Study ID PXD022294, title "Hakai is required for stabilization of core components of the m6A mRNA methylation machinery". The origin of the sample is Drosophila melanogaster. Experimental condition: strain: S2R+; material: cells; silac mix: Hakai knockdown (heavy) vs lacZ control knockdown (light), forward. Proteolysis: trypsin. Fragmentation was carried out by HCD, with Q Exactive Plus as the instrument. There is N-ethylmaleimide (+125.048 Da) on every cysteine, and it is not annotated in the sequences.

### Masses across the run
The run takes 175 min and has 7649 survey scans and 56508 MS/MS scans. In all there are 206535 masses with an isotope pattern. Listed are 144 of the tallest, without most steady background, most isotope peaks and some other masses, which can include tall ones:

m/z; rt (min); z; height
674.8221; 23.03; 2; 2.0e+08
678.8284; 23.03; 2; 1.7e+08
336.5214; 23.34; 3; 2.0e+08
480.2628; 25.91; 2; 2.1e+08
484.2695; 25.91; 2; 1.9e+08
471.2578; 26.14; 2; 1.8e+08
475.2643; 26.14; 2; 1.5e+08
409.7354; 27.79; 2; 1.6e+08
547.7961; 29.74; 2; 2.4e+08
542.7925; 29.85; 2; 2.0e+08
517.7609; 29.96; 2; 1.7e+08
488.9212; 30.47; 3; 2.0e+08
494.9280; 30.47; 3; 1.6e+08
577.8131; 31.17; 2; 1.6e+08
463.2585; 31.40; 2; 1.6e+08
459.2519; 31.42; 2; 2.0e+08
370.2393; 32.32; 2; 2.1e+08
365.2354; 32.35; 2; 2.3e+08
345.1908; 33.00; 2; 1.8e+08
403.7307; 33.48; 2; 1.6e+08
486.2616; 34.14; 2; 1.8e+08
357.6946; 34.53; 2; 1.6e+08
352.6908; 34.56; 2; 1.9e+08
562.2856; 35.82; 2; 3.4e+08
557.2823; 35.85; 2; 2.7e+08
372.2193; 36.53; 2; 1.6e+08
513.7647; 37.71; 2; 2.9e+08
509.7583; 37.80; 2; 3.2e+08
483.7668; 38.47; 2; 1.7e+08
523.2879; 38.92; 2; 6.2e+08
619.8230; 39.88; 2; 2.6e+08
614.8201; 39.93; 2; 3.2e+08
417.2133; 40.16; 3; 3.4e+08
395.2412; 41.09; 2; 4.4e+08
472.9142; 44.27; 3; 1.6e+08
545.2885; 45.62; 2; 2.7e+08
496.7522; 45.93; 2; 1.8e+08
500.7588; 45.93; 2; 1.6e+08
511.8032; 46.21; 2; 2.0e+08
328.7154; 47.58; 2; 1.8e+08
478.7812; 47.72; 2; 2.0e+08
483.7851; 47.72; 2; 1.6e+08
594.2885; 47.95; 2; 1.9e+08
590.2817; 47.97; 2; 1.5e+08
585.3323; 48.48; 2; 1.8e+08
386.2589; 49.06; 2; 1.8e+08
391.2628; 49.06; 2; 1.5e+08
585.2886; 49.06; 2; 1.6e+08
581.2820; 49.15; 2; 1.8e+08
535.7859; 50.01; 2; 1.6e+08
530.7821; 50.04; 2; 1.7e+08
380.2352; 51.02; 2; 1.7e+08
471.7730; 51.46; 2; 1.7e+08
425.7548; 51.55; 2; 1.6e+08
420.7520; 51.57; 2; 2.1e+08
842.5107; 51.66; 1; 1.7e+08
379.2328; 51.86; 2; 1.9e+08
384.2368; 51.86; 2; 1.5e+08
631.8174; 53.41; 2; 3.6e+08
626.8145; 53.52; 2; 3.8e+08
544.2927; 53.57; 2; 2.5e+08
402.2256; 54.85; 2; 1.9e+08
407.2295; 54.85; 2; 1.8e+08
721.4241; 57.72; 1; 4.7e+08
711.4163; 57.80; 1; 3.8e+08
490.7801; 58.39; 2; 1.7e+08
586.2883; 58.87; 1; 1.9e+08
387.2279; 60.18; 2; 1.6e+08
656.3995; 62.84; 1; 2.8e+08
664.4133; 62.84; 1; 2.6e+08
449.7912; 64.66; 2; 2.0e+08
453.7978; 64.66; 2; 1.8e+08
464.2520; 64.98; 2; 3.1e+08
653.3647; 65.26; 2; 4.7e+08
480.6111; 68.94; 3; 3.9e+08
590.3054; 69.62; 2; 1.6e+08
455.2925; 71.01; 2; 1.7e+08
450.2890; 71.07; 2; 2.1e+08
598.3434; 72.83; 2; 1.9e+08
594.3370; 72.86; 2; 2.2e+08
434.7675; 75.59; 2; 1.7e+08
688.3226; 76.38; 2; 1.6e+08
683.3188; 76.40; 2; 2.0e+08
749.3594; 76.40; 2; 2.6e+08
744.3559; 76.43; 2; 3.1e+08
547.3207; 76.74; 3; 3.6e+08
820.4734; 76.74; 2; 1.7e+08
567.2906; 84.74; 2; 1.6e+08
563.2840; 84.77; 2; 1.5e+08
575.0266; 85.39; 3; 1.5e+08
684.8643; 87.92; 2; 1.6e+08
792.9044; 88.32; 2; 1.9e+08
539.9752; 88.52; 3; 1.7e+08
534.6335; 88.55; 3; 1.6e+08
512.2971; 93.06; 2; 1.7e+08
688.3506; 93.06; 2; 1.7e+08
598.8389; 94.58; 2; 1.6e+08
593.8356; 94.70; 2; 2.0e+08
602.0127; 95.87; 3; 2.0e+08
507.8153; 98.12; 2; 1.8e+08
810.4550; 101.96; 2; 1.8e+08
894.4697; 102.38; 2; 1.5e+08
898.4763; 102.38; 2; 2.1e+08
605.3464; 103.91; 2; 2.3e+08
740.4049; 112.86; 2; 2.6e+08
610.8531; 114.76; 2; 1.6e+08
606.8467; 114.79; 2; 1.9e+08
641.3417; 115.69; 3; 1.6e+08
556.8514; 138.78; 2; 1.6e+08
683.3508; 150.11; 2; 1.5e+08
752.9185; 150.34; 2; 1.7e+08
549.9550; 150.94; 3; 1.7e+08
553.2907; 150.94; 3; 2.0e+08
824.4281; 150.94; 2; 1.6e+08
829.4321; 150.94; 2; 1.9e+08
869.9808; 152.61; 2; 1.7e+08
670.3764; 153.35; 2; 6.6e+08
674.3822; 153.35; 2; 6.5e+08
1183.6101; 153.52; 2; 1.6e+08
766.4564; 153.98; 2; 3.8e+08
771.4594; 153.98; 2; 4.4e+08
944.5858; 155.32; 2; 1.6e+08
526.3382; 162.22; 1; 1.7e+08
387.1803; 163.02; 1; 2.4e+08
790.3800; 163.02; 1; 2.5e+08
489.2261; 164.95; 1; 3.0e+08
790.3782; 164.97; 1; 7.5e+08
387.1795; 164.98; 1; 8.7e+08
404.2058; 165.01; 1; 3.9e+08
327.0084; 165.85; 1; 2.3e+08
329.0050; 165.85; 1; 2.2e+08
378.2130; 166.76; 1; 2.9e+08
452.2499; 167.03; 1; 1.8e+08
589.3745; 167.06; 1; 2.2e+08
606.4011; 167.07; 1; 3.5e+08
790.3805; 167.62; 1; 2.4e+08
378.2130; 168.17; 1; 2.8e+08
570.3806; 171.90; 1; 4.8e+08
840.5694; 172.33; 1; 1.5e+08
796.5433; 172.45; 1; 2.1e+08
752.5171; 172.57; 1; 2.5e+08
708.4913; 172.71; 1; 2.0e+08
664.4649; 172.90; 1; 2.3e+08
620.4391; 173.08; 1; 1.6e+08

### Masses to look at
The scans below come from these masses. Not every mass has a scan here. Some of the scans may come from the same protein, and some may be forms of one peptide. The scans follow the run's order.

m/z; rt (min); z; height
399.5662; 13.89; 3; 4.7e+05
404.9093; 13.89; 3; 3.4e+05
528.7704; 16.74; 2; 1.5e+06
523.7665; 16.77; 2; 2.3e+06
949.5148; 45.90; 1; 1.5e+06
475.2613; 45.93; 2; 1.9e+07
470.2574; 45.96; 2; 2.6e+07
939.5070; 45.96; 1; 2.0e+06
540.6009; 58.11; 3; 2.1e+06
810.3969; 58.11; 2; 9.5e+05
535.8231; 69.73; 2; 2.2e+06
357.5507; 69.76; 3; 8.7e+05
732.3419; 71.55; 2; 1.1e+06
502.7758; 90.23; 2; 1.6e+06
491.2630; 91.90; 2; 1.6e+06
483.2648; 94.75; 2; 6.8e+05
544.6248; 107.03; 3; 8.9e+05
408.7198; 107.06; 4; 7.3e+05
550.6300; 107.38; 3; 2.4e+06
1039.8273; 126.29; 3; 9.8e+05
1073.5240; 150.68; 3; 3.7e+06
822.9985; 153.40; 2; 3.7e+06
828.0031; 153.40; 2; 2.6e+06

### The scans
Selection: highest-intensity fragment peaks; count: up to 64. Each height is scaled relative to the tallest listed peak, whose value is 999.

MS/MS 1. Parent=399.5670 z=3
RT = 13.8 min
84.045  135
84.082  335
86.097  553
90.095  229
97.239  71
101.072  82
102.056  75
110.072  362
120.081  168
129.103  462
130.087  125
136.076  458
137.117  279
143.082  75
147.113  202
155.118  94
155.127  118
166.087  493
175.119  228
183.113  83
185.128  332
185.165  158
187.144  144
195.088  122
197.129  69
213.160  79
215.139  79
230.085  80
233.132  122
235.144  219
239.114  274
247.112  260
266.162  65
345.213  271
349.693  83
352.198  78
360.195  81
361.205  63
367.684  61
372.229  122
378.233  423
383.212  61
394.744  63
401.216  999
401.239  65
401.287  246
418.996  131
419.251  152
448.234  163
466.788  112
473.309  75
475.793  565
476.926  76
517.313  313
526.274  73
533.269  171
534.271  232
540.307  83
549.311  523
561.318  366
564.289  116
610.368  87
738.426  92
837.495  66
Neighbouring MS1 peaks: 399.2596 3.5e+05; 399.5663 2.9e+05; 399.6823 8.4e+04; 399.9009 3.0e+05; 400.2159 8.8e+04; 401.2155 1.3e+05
Peaks accounted for: 475.793 = y(8)²⁺, 86.097 = imm(L/I), 549.311 = y(9)²⁺, 129.103 = y(1)-H2O, 378.233 = p-CH4SO³⁺, 110.072 = imm(H), 84.082 = imm(K-NH3), 517.313 = y(9)-CH4SO²⁺, 345.213 = y(3), 247.112 = b(2), 147.113 = y(1), 419.251 = y(7)²⁺, 84.045 = imm(Q-NH3), 130.087 = y(1)-NH3, 466.788 = y(8)-H2O²⁺, 738.426 = y(6), 610.368 = y(5), 183.113 = b(2)-CH4SO, 540.307 = y(9)-H2O²⁺, 101.072 = imm(Q), 360.195 = b(3), 473.309 = y(4), 837.495 = y(7), 361.205 = y(6)-NH3²⁺
Assignment: VM[Oxidation]IVQHKPTK
ID confidence: 99%

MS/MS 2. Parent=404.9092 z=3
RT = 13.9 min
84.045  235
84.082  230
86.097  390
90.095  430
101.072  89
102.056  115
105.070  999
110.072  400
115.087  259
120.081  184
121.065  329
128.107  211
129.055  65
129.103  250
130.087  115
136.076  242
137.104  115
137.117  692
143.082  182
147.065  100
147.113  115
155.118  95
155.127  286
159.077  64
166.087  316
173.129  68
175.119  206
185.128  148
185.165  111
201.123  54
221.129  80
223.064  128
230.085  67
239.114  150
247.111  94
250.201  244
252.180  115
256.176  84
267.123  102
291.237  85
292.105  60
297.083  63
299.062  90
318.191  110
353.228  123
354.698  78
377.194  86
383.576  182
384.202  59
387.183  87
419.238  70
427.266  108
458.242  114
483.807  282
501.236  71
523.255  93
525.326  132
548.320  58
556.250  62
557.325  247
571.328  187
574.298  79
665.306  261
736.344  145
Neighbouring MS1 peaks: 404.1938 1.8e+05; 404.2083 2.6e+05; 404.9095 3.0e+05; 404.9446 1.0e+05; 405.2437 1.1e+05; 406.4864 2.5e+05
Relative to scan 1, the neutral mass is about 16.03 Da heavier. Recurring here: that scan's b(2). Moved by the same mass, divided by the ion's charge: scan 1's y(7)²⁺ to 427.266, y(8)²⁺ to 483.807, y(9)²⁺ to 557.325.
Peaks accounted for: 137.117 = y(1)-H2O, 110.072 = imm(H), 86.097 = imm(L/I), 155.127 = y(1), 483.807 = y(8)²⁺, 557.325 = y(9)²⁺, 84.045 = imm(Q-NH3), 383.576 = p-CH4SO³⁺, 525.326 = y(9)-CH4SO²⁺, 353.228 = y(3), 427.266 = y(7)²⁺, 247.111 = b(2), 101.072 = imm(Q), 256.176 = y(2), 548.320 = y(9)-H2O²⁺
Assignment: VM[Oxidation]IVQHK[Label:13C(6)15N(2)]PTK[Label:13C(6)15N(2)]
ID confidence: 75%
Other possibilities: something unlisted 25%

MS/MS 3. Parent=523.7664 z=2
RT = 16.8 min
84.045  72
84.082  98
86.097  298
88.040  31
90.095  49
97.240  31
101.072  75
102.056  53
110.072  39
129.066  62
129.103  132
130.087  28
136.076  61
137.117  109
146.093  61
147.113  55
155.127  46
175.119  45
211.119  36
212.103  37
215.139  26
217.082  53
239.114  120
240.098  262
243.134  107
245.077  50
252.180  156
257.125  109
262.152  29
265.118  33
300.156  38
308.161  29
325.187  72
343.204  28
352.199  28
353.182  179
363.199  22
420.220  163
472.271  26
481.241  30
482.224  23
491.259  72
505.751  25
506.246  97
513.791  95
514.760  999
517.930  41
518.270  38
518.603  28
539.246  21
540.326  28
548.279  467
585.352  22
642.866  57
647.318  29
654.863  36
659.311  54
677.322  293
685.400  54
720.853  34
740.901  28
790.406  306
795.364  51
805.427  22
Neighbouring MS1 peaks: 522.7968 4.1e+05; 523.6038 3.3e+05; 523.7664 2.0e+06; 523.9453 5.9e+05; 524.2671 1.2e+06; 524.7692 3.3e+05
Peaks accounted for: 514.760 = p-H2O²⁺, 548.279 = y(6), 790.406 = y(8), 86.097 = imm(L/I), 677.322 = y(7), 240.098 = b(2)-NH3, 353.182 = b(3)-NH3, 420.220 = y(4), 239.114 = b(2)-H2O, 257.125 = b(2), 243.134 = int. LE, 101.072 = a(1), 491.259 = y(5), 84.045 = imm(E-H2O), 129.066 = int. GA, 659.311 = y(7)-H2O, 102.056 = imm(E), 175.119 = y(1), 300.156 = int. LEG, 481.241 = b(4)-H2O, 262.152 = y(2), 352.199 = b(3)-H2O, 215.139 = int. LE-CO, 482.224 = b(4)-NH3, 363.199 = y(3), 539.246 = b(5)-NH3
Assignment: QQLEGAGTSR
ID confidence: 99%

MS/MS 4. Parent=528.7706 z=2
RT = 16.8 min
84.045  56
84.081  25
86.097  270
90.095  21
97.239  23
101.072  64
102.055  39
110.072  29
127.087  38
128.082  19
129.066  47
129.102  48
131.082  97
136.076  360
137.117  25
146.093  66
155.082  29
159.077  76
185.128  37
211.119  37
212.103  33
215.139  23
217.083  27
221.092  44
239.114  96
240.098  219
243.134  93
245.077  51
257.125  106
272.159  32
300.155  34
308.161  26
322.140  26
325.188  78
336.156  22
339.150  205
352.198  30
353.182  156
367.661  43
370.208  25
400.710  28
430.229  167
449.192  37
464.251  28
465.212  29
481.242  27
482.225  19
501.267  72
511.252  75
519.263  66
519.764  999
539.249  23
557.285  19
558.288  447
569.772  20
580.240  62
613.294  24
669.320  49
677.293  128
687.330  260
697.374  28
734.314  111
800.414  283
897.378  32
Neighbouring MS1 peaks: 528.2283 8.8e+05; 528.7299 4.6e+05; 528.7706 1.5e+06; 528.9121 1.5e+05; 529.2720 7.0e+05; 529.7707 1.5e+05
Relative to scan 3, the neutral mass is about 10.01 Da heavier. Recurring here: that scan's b(2). Moved by the same mass: that scan's y(1) to 185.128, y(2) to 272.159, y(4) to 430.229, y(5) to 501.267, y(6) to 558.288.
Peaks accounted for: 519.764 = p-H2O²⁺, 558.288 = y(6), 800.414 = y(8), 86.097 = imm(L/I), 687.330 = y(7), 240.098 = b(2)-NH3, 430.229 = y(4), 353.182 = b(3)-NH3, 257.125 = b(2), 131.082 = int. GT-CO, 239.114 = b(2)-H2O, 243.134 = int. LE, 159.077 = int. GT, 501.267 = y(5), 101.072 = a(1), 84.045 = imm(E-H2O), 669.320 = y(7)-H2O, 129.066 = int. GA, 102.055 = imm(E), 185.128 = y(1), 300.155 = int. LEG, 272.159 = y(2), 352.198 = b(3)-H2O, 400.710 = y(8)²⁺, 481.242 = b(4)-H2O, 370.208 = b(3), 215.139 = int. LE-CO, 539.249 = b(5)-NH3, 482.225 = b(4)-NH3
Assignment: QQLEGAGTSR[Label:13C(6)15N(4)]
ID confidence: 99%

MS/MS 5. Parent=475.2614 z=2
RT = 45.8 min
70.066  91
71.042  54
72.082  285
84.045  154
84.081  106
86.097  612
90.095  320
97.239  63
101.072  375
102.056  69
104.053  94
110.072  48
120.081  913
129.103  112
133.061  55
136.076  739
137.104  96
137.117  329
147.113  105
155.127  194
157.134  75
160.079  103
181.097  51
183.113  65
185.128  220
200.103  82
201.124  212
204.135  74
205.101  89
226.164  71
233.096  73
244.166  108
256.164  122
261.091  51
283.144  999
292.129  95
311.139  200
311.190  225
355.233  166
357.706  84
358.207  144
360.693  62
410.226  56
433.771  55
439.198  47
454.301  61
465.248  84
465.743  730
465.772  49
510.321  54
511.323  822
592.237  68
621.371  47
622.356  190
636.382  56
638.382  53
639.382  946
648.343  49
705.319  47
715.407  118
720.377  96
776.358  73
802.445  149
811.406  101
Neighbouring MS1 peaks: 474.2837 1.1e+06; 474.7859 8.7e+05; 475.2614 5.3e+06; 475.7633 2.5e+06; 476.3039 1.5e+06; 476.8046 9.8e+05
Peaks accounted for: 283.144 = a(2), 639.382 = y(6), 120.081 = imm(F), 511.323 = y(5), 136.076 = imm(Y), 101.072 = imm(Q), 72.082 = imm(V), 185.128 = y(1), 311.139 = b(2), 622.356 = y(6)-NH3, 355.233 = y(3), 84.045 = imm(Q-NH3), 802.445 = y(7), 256.164 = y(2), 292.129 = int. YQ, 454.301 = y(4), 439.198 = b(3)
Assignment: FYQGVVAR[Label:13C(6)15N(4)]
ID confidence: 99%

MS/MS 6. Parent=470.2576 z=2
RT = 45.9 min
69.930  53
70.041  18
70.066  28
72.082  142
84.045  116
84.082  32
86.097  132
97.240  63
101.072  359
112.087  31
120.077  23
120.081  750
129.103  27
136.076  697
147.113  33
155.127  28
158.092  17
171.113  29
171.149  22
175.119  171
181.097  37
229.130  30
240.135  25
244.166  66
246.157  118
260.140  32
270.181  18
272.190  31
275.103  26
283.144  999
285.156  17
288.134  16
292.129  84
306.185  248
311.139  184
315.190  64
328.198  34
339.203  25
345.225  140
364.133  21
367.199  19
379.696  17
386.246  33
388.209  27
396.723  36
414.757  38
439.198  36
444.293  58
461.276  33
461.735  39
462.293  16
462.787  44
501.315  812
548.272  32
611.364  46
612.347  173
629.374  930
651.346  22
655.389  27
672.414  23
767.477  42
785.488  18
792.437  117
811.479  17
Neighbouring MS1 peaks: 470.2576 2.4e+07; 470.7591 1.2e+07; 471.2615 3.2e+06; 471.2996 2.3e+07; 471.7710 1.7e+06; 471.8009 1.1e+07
Relative to scan 5, this peptide measures about 10.01 Da lighter. Recurring here: scan 5's b(2) and b(3). Shifted by that mass: that scan's y(1) to 175.119, y(2) to 246.157, y(3) to 345.225, y(4) to 444.293, y(5) to 501.315.
Peaks accounted for: 283.144 = a(2), 629.374 = y(6), 501.315 = y(5), 120.081 = imm(F), 136.076 = imm(Y), 101.072 = imm(Q), 311.139 = b(2), 612.347 = y(6)-NH3, 175.119 = y(1), 72.082 = imm(V), 345.225 = y(3), 246.157 = y(2), 792.437 = y(7), 84.045 = imm(Q-NH3), 292.129 = int. YQ, 315.190 = y(6)²⁺, 444.293 = y(4), 396.723 = y(7)²⁺, 439.198 = b(3), 328.198 = y(3)-NH3, 112.087 = imm(R-NH3), 229.130 = y(2)-NH3, 171.113 = int. VA, 388.209 = y(7)-NH3²⁺, 270.181 = int. VVA, 285.156 = int. QGV, 158.092 = y(1)-NH3
Assignment: FYQGVVAR
ID confidence: 99%

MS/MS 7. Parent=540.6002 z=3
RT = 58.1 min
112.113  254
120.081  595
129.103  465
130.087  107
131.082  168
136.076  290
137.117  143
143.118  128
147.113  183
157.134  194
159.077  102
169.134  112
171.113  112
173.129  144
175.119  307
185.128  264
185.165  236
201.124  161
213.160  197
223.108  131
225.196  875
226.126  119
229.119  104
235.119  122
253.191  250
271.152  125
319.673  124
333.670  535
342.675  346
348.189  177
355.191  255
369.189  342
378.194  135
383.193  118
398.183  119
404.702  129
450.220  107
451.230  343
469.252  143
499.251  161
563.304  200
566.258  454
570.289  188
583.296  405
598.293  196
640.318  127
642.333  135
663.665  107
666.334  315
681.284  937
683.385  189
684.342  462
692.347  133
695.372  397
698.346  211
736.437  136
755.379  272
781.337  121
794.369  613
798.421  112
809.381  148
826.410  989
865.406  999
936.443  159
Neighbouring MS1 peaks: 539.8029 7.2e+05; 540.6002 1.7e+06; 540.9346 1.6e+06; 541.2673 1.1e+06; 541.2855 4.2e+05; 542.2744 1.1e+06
Peaks accounted for: 865.406 = y(7), 826.410 = b(8), 681.284 = y(5), 794.369 = y(6), 120.081 = imm(F), 333.670 = b(6)-H2O²⁺, 684.342 = b(6), 566.258 = y(4), 583.296 = b(5), 342.675 = b(6)²⁺, 451.230 = y(3), 369.189 = b(7)-H2O²⁺, 666.334 = b(6)-H2O, 175.119 = y(1), 755.379 = b(7), 185.128 = int. AL, 157.134 = int. AL-CO, 201.124 = int. LD-CO, 936.443 = y(8), 469.252 = b(4), 378.194 = b(7)²⁺, 404.702 = b(8)-H2O²⁺, 271.152 = b(2), 226.126 = b(4)-H2O²⁺, 798.421 = a(8), 229.119 = int. LD
Assignment: RNPTNTAALDDFER
ID confidence: 99%

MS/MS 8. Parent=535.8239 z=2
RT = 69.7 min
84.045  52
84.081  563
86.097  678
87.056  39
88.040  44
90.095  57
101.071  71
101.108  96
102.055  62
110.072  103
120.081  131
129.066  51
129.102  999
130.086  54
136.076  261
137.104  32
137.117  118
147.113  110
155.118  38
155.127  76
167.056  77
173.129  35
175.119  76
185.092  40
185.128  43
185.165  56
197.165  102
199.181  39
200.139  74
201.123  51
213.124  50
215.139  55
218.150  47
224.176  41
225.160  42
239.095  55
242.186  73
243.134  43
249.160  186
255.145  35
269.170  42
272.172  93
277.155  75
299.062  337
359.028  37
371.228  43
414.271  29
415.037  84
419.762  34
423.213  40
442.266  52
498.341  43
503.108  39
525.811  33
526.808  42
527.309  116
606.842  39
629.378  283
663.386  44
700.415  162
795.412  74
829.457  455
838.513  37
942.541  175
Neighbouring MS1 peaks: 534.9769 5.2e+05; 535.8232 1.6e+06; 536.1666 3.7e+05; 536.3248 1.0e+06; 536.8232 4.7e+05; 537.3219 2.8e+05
Peaks accounted for: 86.097 = imm(L/I), 84.081 = imm(K-NH3), 829.457 = y(7), 629.378 = y(5), 942.541 = y(8), 700.415 = y(6), 120.081 = imm(F), 527.309 = p-NH3²⁺, 101.108 = a(1), 272.172 = y(2), 175.119 = y(1), 242.186 = b(2), 102.055 = imm(E), 442.266 = b(4), 84.045 = imm(E-H2O), 213.124 = b(4)-NH3²⁺, 371.228 = b(3), 225.160 = b(2)-NH3, 224.176 = b(2)-H2O, 255.145 = y(2)-NH3, 414.271 = a(4)
Assignment: KIEAPFIPR
ID confidence: 99%

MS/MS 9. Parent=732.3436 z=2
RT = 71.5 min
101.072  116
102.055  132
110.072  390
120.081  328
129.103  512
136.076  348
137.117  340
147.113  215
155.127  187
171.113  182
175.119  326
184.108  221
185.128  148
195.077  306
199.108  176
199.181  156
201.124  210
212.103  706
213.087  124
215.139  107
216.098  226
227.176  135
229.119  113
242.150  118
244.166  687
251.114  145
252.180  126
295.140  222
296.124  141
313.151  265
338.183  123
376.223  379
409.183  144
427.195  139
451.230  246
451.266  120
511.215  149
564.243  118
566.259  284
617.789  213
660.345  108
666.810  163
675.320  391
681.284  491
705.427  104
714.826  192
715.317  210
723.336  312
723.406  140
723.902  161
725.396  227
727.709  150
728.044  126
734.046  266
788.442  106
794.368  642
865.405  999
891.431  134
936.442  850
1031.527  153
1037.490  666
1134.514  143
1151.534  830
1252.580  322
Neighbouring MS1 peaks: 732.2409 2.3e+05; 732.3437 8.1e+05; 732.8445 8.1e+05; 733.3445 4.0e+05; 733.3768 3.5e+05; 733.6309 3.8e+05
Compared with scan 7, the neutral mass is about 156.11 Da lighter. The peaks in common include that scan's y(1), y(3), y(4), y(5), y(6), y(7) and y(8). Shifted by that mass: scan 7's b(4) to 313.151 (b(3) here), b(5) to 427.195 (b(4) here).
Peaks accounted for: 865.405 = y(7), 936.442 = y(8), 1151.534 = y(10), 212.103 = b(2), 1037.490 = y(9), 794.368 = y(6), 681.284 = y(5), 675.320 = y(12)²⁺, 120.081 = imm(F), 175.119 = y(1), 1252.580 = y(11), 723.336 = p-H2O²⁺, 195.077 = b(2)-NH3, 566.259 = y(4), 313.151 = b(3), 451.230 = y(3), 216.098 = int. TN, 295.140 = b(3)-H2O, 184.108 = a(2), 617.789 = y(11)-H2O²⁺, 201.124 = int. LD-CO, 171.113 = int. PT-CO, 199.108 = int. PT, 666.810 = y(12)-NH3²⁺, 511.215 = b(5)-NH3, 185.128 = int. AL, 409.183 = b(4)-H2O, 1134.514 = y(10)-NH3, 296.124 = b(3)-NH3, 427.195 = b(4), 102.055 = imm(E), 229.119 = int. LD
Assignment: NPTNTAALDDFER
ID confidence: 99%

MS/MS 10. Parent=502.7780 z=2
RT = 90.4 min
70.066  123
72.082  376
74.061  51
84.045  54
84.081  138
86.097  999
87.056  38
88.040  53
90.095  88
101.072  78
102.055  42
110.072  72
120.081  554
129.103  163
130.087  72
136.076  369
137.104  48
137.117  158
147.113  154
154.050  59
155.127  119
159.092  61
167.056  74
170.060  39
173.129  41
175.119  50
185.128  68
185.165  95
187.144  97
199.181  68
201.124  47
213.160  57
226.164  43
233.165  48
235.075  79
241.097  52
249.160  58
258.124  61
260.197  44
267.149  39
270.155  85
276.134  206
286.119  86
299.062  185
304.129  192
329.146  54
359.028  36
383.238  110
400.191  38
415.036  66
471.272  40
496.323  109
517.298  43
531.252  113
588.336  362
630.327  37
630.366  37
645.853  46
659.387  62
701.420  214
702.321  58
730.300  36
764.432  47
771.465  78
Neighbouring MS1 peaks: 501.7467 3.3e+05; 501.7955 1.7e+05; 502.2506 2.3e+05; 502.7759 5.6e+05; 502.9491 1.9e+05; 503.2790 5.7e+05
Peaks accounted for: 86.097 = imm(L/I), 120.081 = imm(F), 588.336 = y(5), 701.420 = y(6), 276.134 = a(2), 304.129 = b(2), 129.103 = y(1)-H2O, 147.113 = y(1), 84.081 = imm(K-NH3), 286.119 = b(2)-H2O, 101.072 = imm(Q), 130.087 = y(1)-NH3, 185.128 = int. IA, 84.045 = imm(E-H2O), 329.146 = int. AEQ, 260.197 = y(2), 517.298 = y(4), 102.055 = imm(E), 87.056 = imm(N), 400.191 = b(3)-NH3
Assignment: [Acetyl]-NFIAEQIK
ID confidence: 75%
Other possibilities: something unlisted 25%

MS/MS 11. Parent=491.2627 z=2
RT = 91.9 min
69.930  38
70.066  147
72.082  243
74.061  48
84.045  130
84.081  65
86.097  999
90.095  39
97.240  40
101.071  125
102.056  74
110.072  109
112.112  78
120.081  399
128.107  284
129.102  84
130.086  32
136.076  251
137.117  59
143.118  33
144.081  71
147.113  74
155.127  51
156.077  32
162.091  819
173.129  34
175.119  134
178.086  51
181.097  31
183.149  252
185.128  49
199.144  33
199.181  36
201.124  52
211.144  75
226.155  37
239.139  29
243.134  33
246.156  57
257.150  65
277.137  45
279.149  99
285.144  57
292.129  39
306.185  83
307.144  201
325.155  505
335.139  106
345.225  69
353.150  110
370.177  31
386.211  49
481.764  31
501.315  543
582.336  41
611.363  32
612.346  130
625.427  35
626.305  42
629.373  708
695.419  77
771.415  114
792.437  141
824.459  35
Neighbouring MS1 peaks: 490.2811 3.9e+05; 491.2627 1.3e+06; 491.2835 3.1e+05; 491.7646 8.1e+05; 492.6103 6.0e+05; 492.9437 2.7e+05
Relative to scan 6, the neutral mass is about 42.01 Da heavier. Shared peaks include scan 6's y(1), y(2), y(3), y(5), y(6) and y(7). Shifted by that mass: scan 6's b(2) to 353.150.
Peaks accounted for: 162.091 = a(1), 629.373 = y(6), 501.315 = y(5), 325.155 = a(2), 120.081 = imm(F), 136.076 = imm(Y), 72.082 = imm(V), 792.437 = y(7), 175.119 = y(1), 84.045 = imm(Q-NH3), 612.346 = y(6)-NH3, 101.071 = imm(Q), 353.150 = b(2), 335.139 = b(2)-H2O, 345.225 = y(3), 246.156 = y(2), 292.129 = int. YQ, 199.144 = int. VV
Assignment: [Acetyl]-FYQGVVAR
ID confidence: 80%
Other possibilities: something unlisted 20%

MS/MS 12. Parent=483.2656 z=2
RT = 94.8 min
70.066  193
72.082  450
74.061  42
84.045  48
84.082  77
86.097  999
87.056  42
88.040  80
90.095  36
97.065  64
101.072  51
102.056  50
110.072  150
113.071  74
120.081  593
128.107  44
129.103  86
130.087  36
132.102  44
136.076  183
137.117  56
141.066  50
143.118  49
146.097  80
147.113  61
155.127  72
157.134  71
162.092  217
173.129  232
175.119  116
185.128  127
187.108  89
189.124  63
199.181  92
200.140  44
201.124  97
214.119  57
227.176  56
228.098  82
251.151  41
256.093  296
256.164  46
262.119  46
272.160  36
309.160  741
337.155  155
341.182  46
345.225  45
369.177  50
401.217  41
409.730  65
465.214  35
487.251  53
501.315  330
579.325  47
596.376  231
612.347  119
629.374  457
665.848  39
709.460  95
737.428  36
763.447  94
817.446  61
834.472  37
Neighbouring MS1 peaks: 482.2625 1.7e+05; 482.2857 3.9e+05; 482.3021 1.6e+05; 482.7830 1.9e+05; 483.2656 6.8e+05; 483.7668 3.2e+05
Against scan 6, this peptide measures about 26.02 Da heavier. The peaks in common include that scan's y(1), y(3), y(5) and y(6). Shifted by that mass: that scan's b(2) to 337.155, b(3) to 465.214.
Peaks accounted for: 309.160 = a(2), 120.081 = imm(F), 629.374 = y(6), 72.082 = imm(V), 501.315 = y(5), 136.076 = imm(Y), 337.155 = b(2), 612.347 = y(6)-NH3, 175.119 = y(1), 146.097 = a(1), 101.072 = imm(Q), 84.045 = imm(Q-NH3), 256.164 = int. GVV, 345.225 = y(3), 465.214 = b(3)
Assignment: [Delta:H(2)C(2)]-FYQGVVAR
ID confidence: 60%
Other possibilities: something unlisted 40%

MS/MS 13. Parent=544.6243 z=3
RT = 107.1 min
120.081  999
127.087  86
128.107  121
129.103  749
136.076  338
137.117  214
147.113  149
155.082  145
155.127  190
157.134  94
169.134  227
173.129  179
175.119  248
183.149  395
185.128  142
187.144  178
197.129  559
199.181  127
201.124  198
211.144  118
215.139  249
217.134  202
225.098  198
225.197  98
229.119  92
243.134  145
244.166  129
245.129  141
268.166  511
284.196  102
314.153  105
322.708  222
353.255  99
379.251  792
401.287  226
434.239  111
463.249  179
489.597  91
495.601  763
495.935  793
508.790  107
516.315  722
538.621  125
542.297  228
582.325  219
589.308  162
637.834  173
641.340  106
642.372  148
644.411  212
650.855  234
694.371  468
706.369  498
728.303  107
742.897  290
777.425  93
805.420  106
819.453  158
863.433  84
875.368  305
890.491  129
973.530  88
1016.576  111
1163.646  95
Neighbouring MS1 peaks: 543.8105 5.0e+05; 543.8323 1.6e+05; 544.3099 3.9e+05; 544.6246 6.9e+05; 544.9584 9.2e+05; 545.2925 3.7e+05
Peaks accounted for: 120.081 = imm(F), 495.935 = y(13)³⁺ iso1, 379.251 = y(6)²⁺, 495.601 = y(13)³⁺, 516.315 = y(4), 694.371 = y(12)²⁺, 875.368 = b(8), 742.897 = y(13)²⁺, 175.119 = y(1), 650.855 = y(11)²⁺, 401.287 = y(3), 322.708 = y(5)²⁺, 582.325 = y(10)²⁺, 644.411 = y(5), 217.134 = a(2), 463.249 = y(12)³⁺, 245.129 = b(2), 538.621 = p-H2O³⁺, 434.239 = y(11)³⁺, 1016.576 = y(9), 508.790 = y(9)²⁺, 314.153 = b(3)-H2O, 1163.646 = y(10)
Assignment: FPSHFGSDLKDLLR
ID confidence: 99%

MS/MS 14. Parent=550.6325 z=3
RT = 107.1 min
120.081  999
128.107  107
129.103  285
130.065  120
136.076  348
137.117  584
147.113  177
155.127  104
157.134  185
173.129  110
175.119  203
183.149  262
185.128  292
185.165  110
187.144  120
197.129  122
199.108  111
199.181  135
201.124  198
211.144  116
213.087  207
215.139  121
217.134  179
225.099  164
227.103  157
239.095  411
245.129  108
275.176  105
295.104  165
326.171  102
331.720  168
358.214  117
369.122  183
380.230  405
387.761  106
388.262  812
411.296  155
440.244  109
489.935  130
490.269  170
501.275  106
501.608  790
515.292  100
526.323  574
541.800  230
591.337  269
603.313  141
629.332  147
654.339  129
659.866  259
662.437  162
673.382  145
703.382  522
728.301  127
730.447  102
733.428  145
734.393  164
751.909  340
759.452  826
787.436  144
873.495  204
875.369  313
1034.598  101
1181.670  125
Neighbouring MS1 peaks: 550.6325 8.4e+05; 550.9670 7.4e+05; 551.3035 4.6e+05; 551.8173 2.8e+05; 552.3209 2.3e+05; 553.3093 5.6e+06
Against scan 13, the neutral mass is about 18.02 Da heavier. Shared peaks include that scan's b(2) and b(8). Shifted by that mass, divided by the ion's charge: that scan's y(5) to 662.437, y(5)²⁺ to 331.720, y(6)²⁺ to 388.262, y(9) to 1034.598, y(10) to 1181.670.
Peaks accounted for: 120.081 = imm(F), 388.262 = y(6)²⁺, 501.608 = y(13)³⁺, 526.323 = y(4), 703.382 = y(12)²⁺, 751.909 = y(13)²⁺, 875.369 = b(8), 185.128 = y(1), 591.337 = y(10)²⁺, 659.866 = y(11)²⁺, 217.134 = a(2), 331.720 = y(5)²⁺, 662.437 = y(5), 411.296 = y(3), 1181.670 = y(10), 440.244 = y(11)³⁺, 245.129 = b(2), 1034.598 = y(9)
Assignment: FPSHFGSDLK[Label:13C(6)15N(2)]DLLR[Label:13C(6)15N(4)]
ID confidence: 99%

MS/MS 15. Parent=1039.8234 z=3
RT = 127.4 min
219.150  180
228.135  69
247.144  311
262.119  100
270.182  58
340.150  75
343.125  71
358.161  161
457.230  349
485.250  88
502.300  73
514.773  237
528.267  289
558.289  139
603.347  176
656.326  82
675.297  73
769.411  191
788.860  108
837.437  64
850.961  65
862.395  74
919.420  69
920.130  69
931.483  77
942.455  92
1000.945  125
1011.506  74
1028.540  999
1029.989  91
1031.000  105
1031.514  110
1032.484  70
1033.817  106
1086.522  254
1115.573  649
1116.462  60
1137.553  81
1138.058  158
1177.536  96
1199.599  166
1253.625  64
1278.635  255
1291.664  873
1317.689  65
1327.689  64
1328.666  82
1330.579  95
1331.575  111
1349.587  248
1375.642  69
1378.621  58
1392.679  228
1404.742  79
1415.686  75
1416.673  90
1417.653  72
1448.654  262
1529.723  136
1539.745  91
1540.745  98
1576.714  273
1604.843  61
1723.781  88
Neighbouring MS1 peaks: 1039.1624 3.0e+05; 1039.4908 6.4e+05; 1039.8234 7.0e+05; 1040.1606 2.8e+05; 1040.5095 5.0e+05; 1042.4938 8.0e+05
Peaks accounted for: none made
Assignment: unidentified

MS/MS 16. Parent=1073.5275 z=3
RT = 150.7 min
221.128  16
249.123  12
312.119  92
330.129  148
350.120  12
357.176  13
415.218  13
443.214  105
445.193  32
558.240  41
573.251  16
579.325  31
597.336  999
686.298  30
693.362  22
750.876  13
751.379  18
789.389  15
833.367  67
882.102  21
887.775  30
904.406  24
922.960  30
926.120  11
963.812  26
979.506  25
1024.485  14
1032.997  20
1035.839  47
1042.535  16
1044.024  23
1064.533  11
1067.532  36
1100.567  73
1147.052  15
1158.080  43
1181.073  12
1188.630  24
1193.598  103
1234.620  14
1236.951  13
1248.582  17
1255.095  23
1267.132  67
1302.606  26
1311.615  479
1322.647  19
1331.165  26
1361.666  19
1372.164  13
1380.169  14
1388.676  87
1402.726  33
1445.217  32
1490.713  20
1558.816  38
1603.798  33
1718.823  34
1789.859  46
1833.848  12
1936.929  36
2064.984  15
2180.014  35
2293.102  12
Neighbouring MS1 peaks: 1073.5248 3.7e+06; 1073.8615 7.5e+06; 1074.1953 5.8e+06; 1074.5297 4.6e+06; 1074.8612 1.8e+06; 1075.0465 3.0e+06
Peaks accounted for: 597.336 = y(5), 1311.615 = b(22)²⁺, 330.129 = b(3), 443.214 = b(4), 1193.598 = y(20)²⁺, 312.119 = b(3)-H2O, 1388.676 = y(23)²⁺, 1100.567 = y(9), 833.367 = b(7), 1267.132 = y(21)²⁺, 1035.839 = y(26)³⁺, 1158.080 = y(19)²⁺, 558.240 = b(5), 1718.823 = b(15), 445.193 = int. SELD, 1445.217 = y(24)²⁺, 579.325 = y(5)-H2O, 686.298 = b(6), 922.960 = y(15)²⁺, 1331.165 = y(22)²⁺, 963.812 = y(24)³⁺, 1302.606 = b(22)-H2O²⁺, 979.506 = y(16)²⁺, 904.406 = b(8), 1044.024 = y(17)²⁺, 693.362 = y(11)²⁺, 1322.647 = y(22)-NH3²⁺, 751.379 = y(12)²⁺ iso1, 1380.169 = y(23)-NH3²⁺, 750.876 = y(12)²⁺, 415.218 = a(4), 357.176 = int. LDQ, 1833.848 = b(16)
Assignment: [Acetyl]-ASELDQFADLELSKEDREQIFDPPLDR
ID confidence: 99%

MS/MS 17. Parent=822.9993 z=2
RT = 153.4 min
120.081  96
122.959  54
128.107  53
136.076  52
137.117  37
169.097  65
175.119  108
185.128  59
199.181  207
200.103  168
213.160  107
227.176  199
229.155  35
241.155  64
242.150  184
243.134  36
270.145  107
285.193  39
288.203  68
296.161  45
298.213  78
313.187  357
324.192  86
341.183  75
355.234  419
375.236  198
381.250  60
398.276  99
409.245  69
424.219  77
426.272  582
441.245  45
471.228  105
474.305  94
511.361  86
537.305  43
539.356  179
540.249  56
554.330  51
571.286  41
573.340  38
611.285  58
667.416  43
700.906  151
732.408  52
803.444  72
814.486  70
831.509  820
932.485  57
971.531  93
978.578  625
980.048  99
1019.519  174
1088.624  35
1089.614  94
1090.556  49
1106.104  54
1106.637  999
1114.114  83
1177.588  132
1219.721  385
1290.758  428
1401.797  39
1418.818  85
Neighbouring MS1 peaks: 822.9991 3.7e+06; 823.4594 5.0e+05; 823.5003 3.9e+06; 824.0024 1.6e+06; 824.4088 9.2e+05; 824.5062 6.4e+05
Peaks accounted for: 1106.637 = y(9), 831.509 = y(7), 978.578 = y(8), 426.272 = b(4), 1290.758 = y(11), 355.234 = b(3), 1219.721 = y(10), 313.187 = int. LQA, 199.181 = a(2), 227.176 = b(2), 375.236 = y(3), 242.150 = int. LQ, 539.356 = b(5), 200.103 = int. QA, 700.906 = y(12)-H2O²⁺, 175.119 = y(1), 213.160 = int. LV, 398.276 = a(4), 120.081 = imm(F), 1089.614 = y(9)-NH3, 474.305 = y(4), 511.361 = a(5), 1418.818 = y(12), 814.486 = b(7), 409.245 = b(4)-NH3, 288.203 = y(2), 185.128 = int. AI, 441.245 = int. QAIQ, 667.416 = b(6), 1401.797 = y(12)-NH3, 1088.624 = y(9)-H2O
Assignment: ILQAIQFPFLVSLR
ID confidence: 99%

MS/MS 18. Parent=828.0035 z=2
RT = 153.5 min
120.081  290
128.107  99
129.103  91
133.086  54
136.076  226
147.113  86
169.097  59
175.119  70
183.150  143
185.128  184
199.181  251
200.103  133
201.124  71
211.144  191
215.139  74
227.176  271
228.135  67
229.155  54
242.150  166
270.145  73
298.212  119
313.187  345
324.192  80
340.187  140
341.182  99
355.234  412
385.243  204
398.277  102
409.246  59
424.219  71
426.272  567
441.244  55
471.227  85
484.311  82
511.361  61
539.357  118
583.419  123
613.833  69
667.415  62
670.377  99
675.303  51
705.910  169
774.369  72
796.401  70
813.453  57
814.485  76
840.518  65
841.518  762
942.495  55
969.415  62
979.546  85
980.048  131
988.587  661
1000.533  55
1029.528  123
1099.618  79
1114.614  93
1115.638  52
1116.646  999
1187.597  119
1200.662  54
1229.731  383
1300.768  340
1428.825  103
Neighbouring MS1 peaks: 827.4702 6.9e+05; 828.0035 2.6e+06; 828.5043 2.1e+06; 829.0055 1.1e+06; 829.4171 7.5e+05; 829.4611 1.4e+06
Against scan 17, the neutral mass is about 10.01 Da heavier. Recurring here: that scan's b(2), b(3), b(4), b(5), b(6) and b(7). Shifted by that mass: that scan's y(1) to 185.128, y(2) to 298.212, y(3) to 385.243, y(4) to 484.311, y(7) to 841.518.
Peaks accounted for: 1116.646 = y(9), 841.518 = y(7), 988.587 = y(8), 426.272 = b(4), 355.234 = b(3), 1229.731 = y(10), 313.187 = int. LQA, 1300.768 = y(11), 120.081 = imm(F), 227.176 = b(2), 199.181 = a(2), 385.243 = y(3), 185.128 = y(1), 705.910 = y(12)-H2O²⁺, 242.150 = int. LQ, 200.103 = int. QA, 298.212 = y(2), 539.357 = b(5), 1428.825 = y(12), 398.277 = a(4), 484.311 = y(4), 1099.618 = y(9)-NH3, 814.485 = b(7), 201.124 = int. SL, 667.415 = b(6), 511.361 = a(5), 409.246 = b(4)-NH3, 441.244 = int. QAIQ
Assignment: ILQAIQFPFLVSLR[Label:13C(6)15N(4)]
ID confidence: 99%

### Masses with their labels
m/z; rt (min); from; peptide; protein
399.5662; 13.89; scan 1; VM[Oxidation]IVQHKPTK; Pka-C1
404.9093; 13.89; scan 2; VM[Oxidation]IVQHK[Label:13C(6)15N(2)]PTK[Label:13C(6)15N(2)] (uncertain); Pka-C1, if the peptide is right
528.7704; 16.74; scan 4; QQLEGAGTSR[Label:13C(6)15N(4)]; Imp
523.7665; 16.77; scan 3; QQLEGAGTSR; Imp
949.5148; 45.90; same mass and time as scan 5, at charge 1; FYQGVVAR[Label:13C(6)15N(4)]; SH3PX1
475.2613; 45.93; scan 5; FYQGVVAR[Label:13C(6)15N(4)]; SH3PX1
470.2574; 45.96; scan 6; FYQGVVAR; SH3PX1
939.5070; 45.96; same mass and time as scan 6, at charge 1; FYQGVVAR; SH3PX1
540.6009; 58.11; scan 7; RNPTNTAALDDFER; Pka-C1
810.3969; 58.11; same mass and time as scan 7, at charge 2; RNPTNTAALDDFER; Pka-C1
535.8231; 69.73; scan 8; KIEAPFIPR; Pka-C1
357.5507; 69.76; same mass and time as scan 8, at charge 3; KIEAPFIPR; Pka-C1
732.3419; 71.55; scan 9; NPTNTAALDDFER; Pka-C1
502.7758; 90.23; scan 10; [Acetyl]-NFIAEQIK (uncertain); SH3PX1, if the peptide is right
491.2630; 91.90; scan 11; [Acetyl]-FYQGVVAR (uncertain); SH3PX1, if the peptide is right
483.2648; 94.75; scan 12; [Delta:H(2)C(2)]-FYQGVVAR (uncertain); SH3PX1, if the peptide is right
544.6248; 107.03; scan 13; FPSHFGSDLKDLLR; Pka-C1
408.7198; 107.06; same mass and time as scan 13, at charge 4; FPSHFGSDLKDLLR; Pka-C1
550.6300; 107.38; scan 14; FPSHFGSDLK[Label:13C(6)15N(2)]DLLR[Label:13C(6)15N(4)]; Pka-C1
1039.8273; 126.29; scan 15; unknown; -
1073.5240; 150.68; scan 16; [Acetyl]-ASELDQFADLELSKEDREQIFDPPLDR; Imp
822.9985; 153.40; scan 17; ILQAIQFPFLVSLR; Pka-C1
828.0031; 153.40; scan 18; ILQAIQFPFLVSLR[Label:13C(6)15N(4)]; Pka-C1

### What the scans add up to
- Scans 1, 7, 8, 9, 13, 14, 17 and 18: 6 peptides of cAMP-dependent protein kinase catalytic subunit 1 (Pka-C1, P12370). These scans cover residues 35-48, 60-69, 97-110, 260-273 and 312-320 of its 353 residues. Scan 2 may belong here too.
- Scans 3, 4 and 16: 2 peptides of RE72930p (Imp, Q8IGK4). These scans cover residues 2-38 of its 580 residues.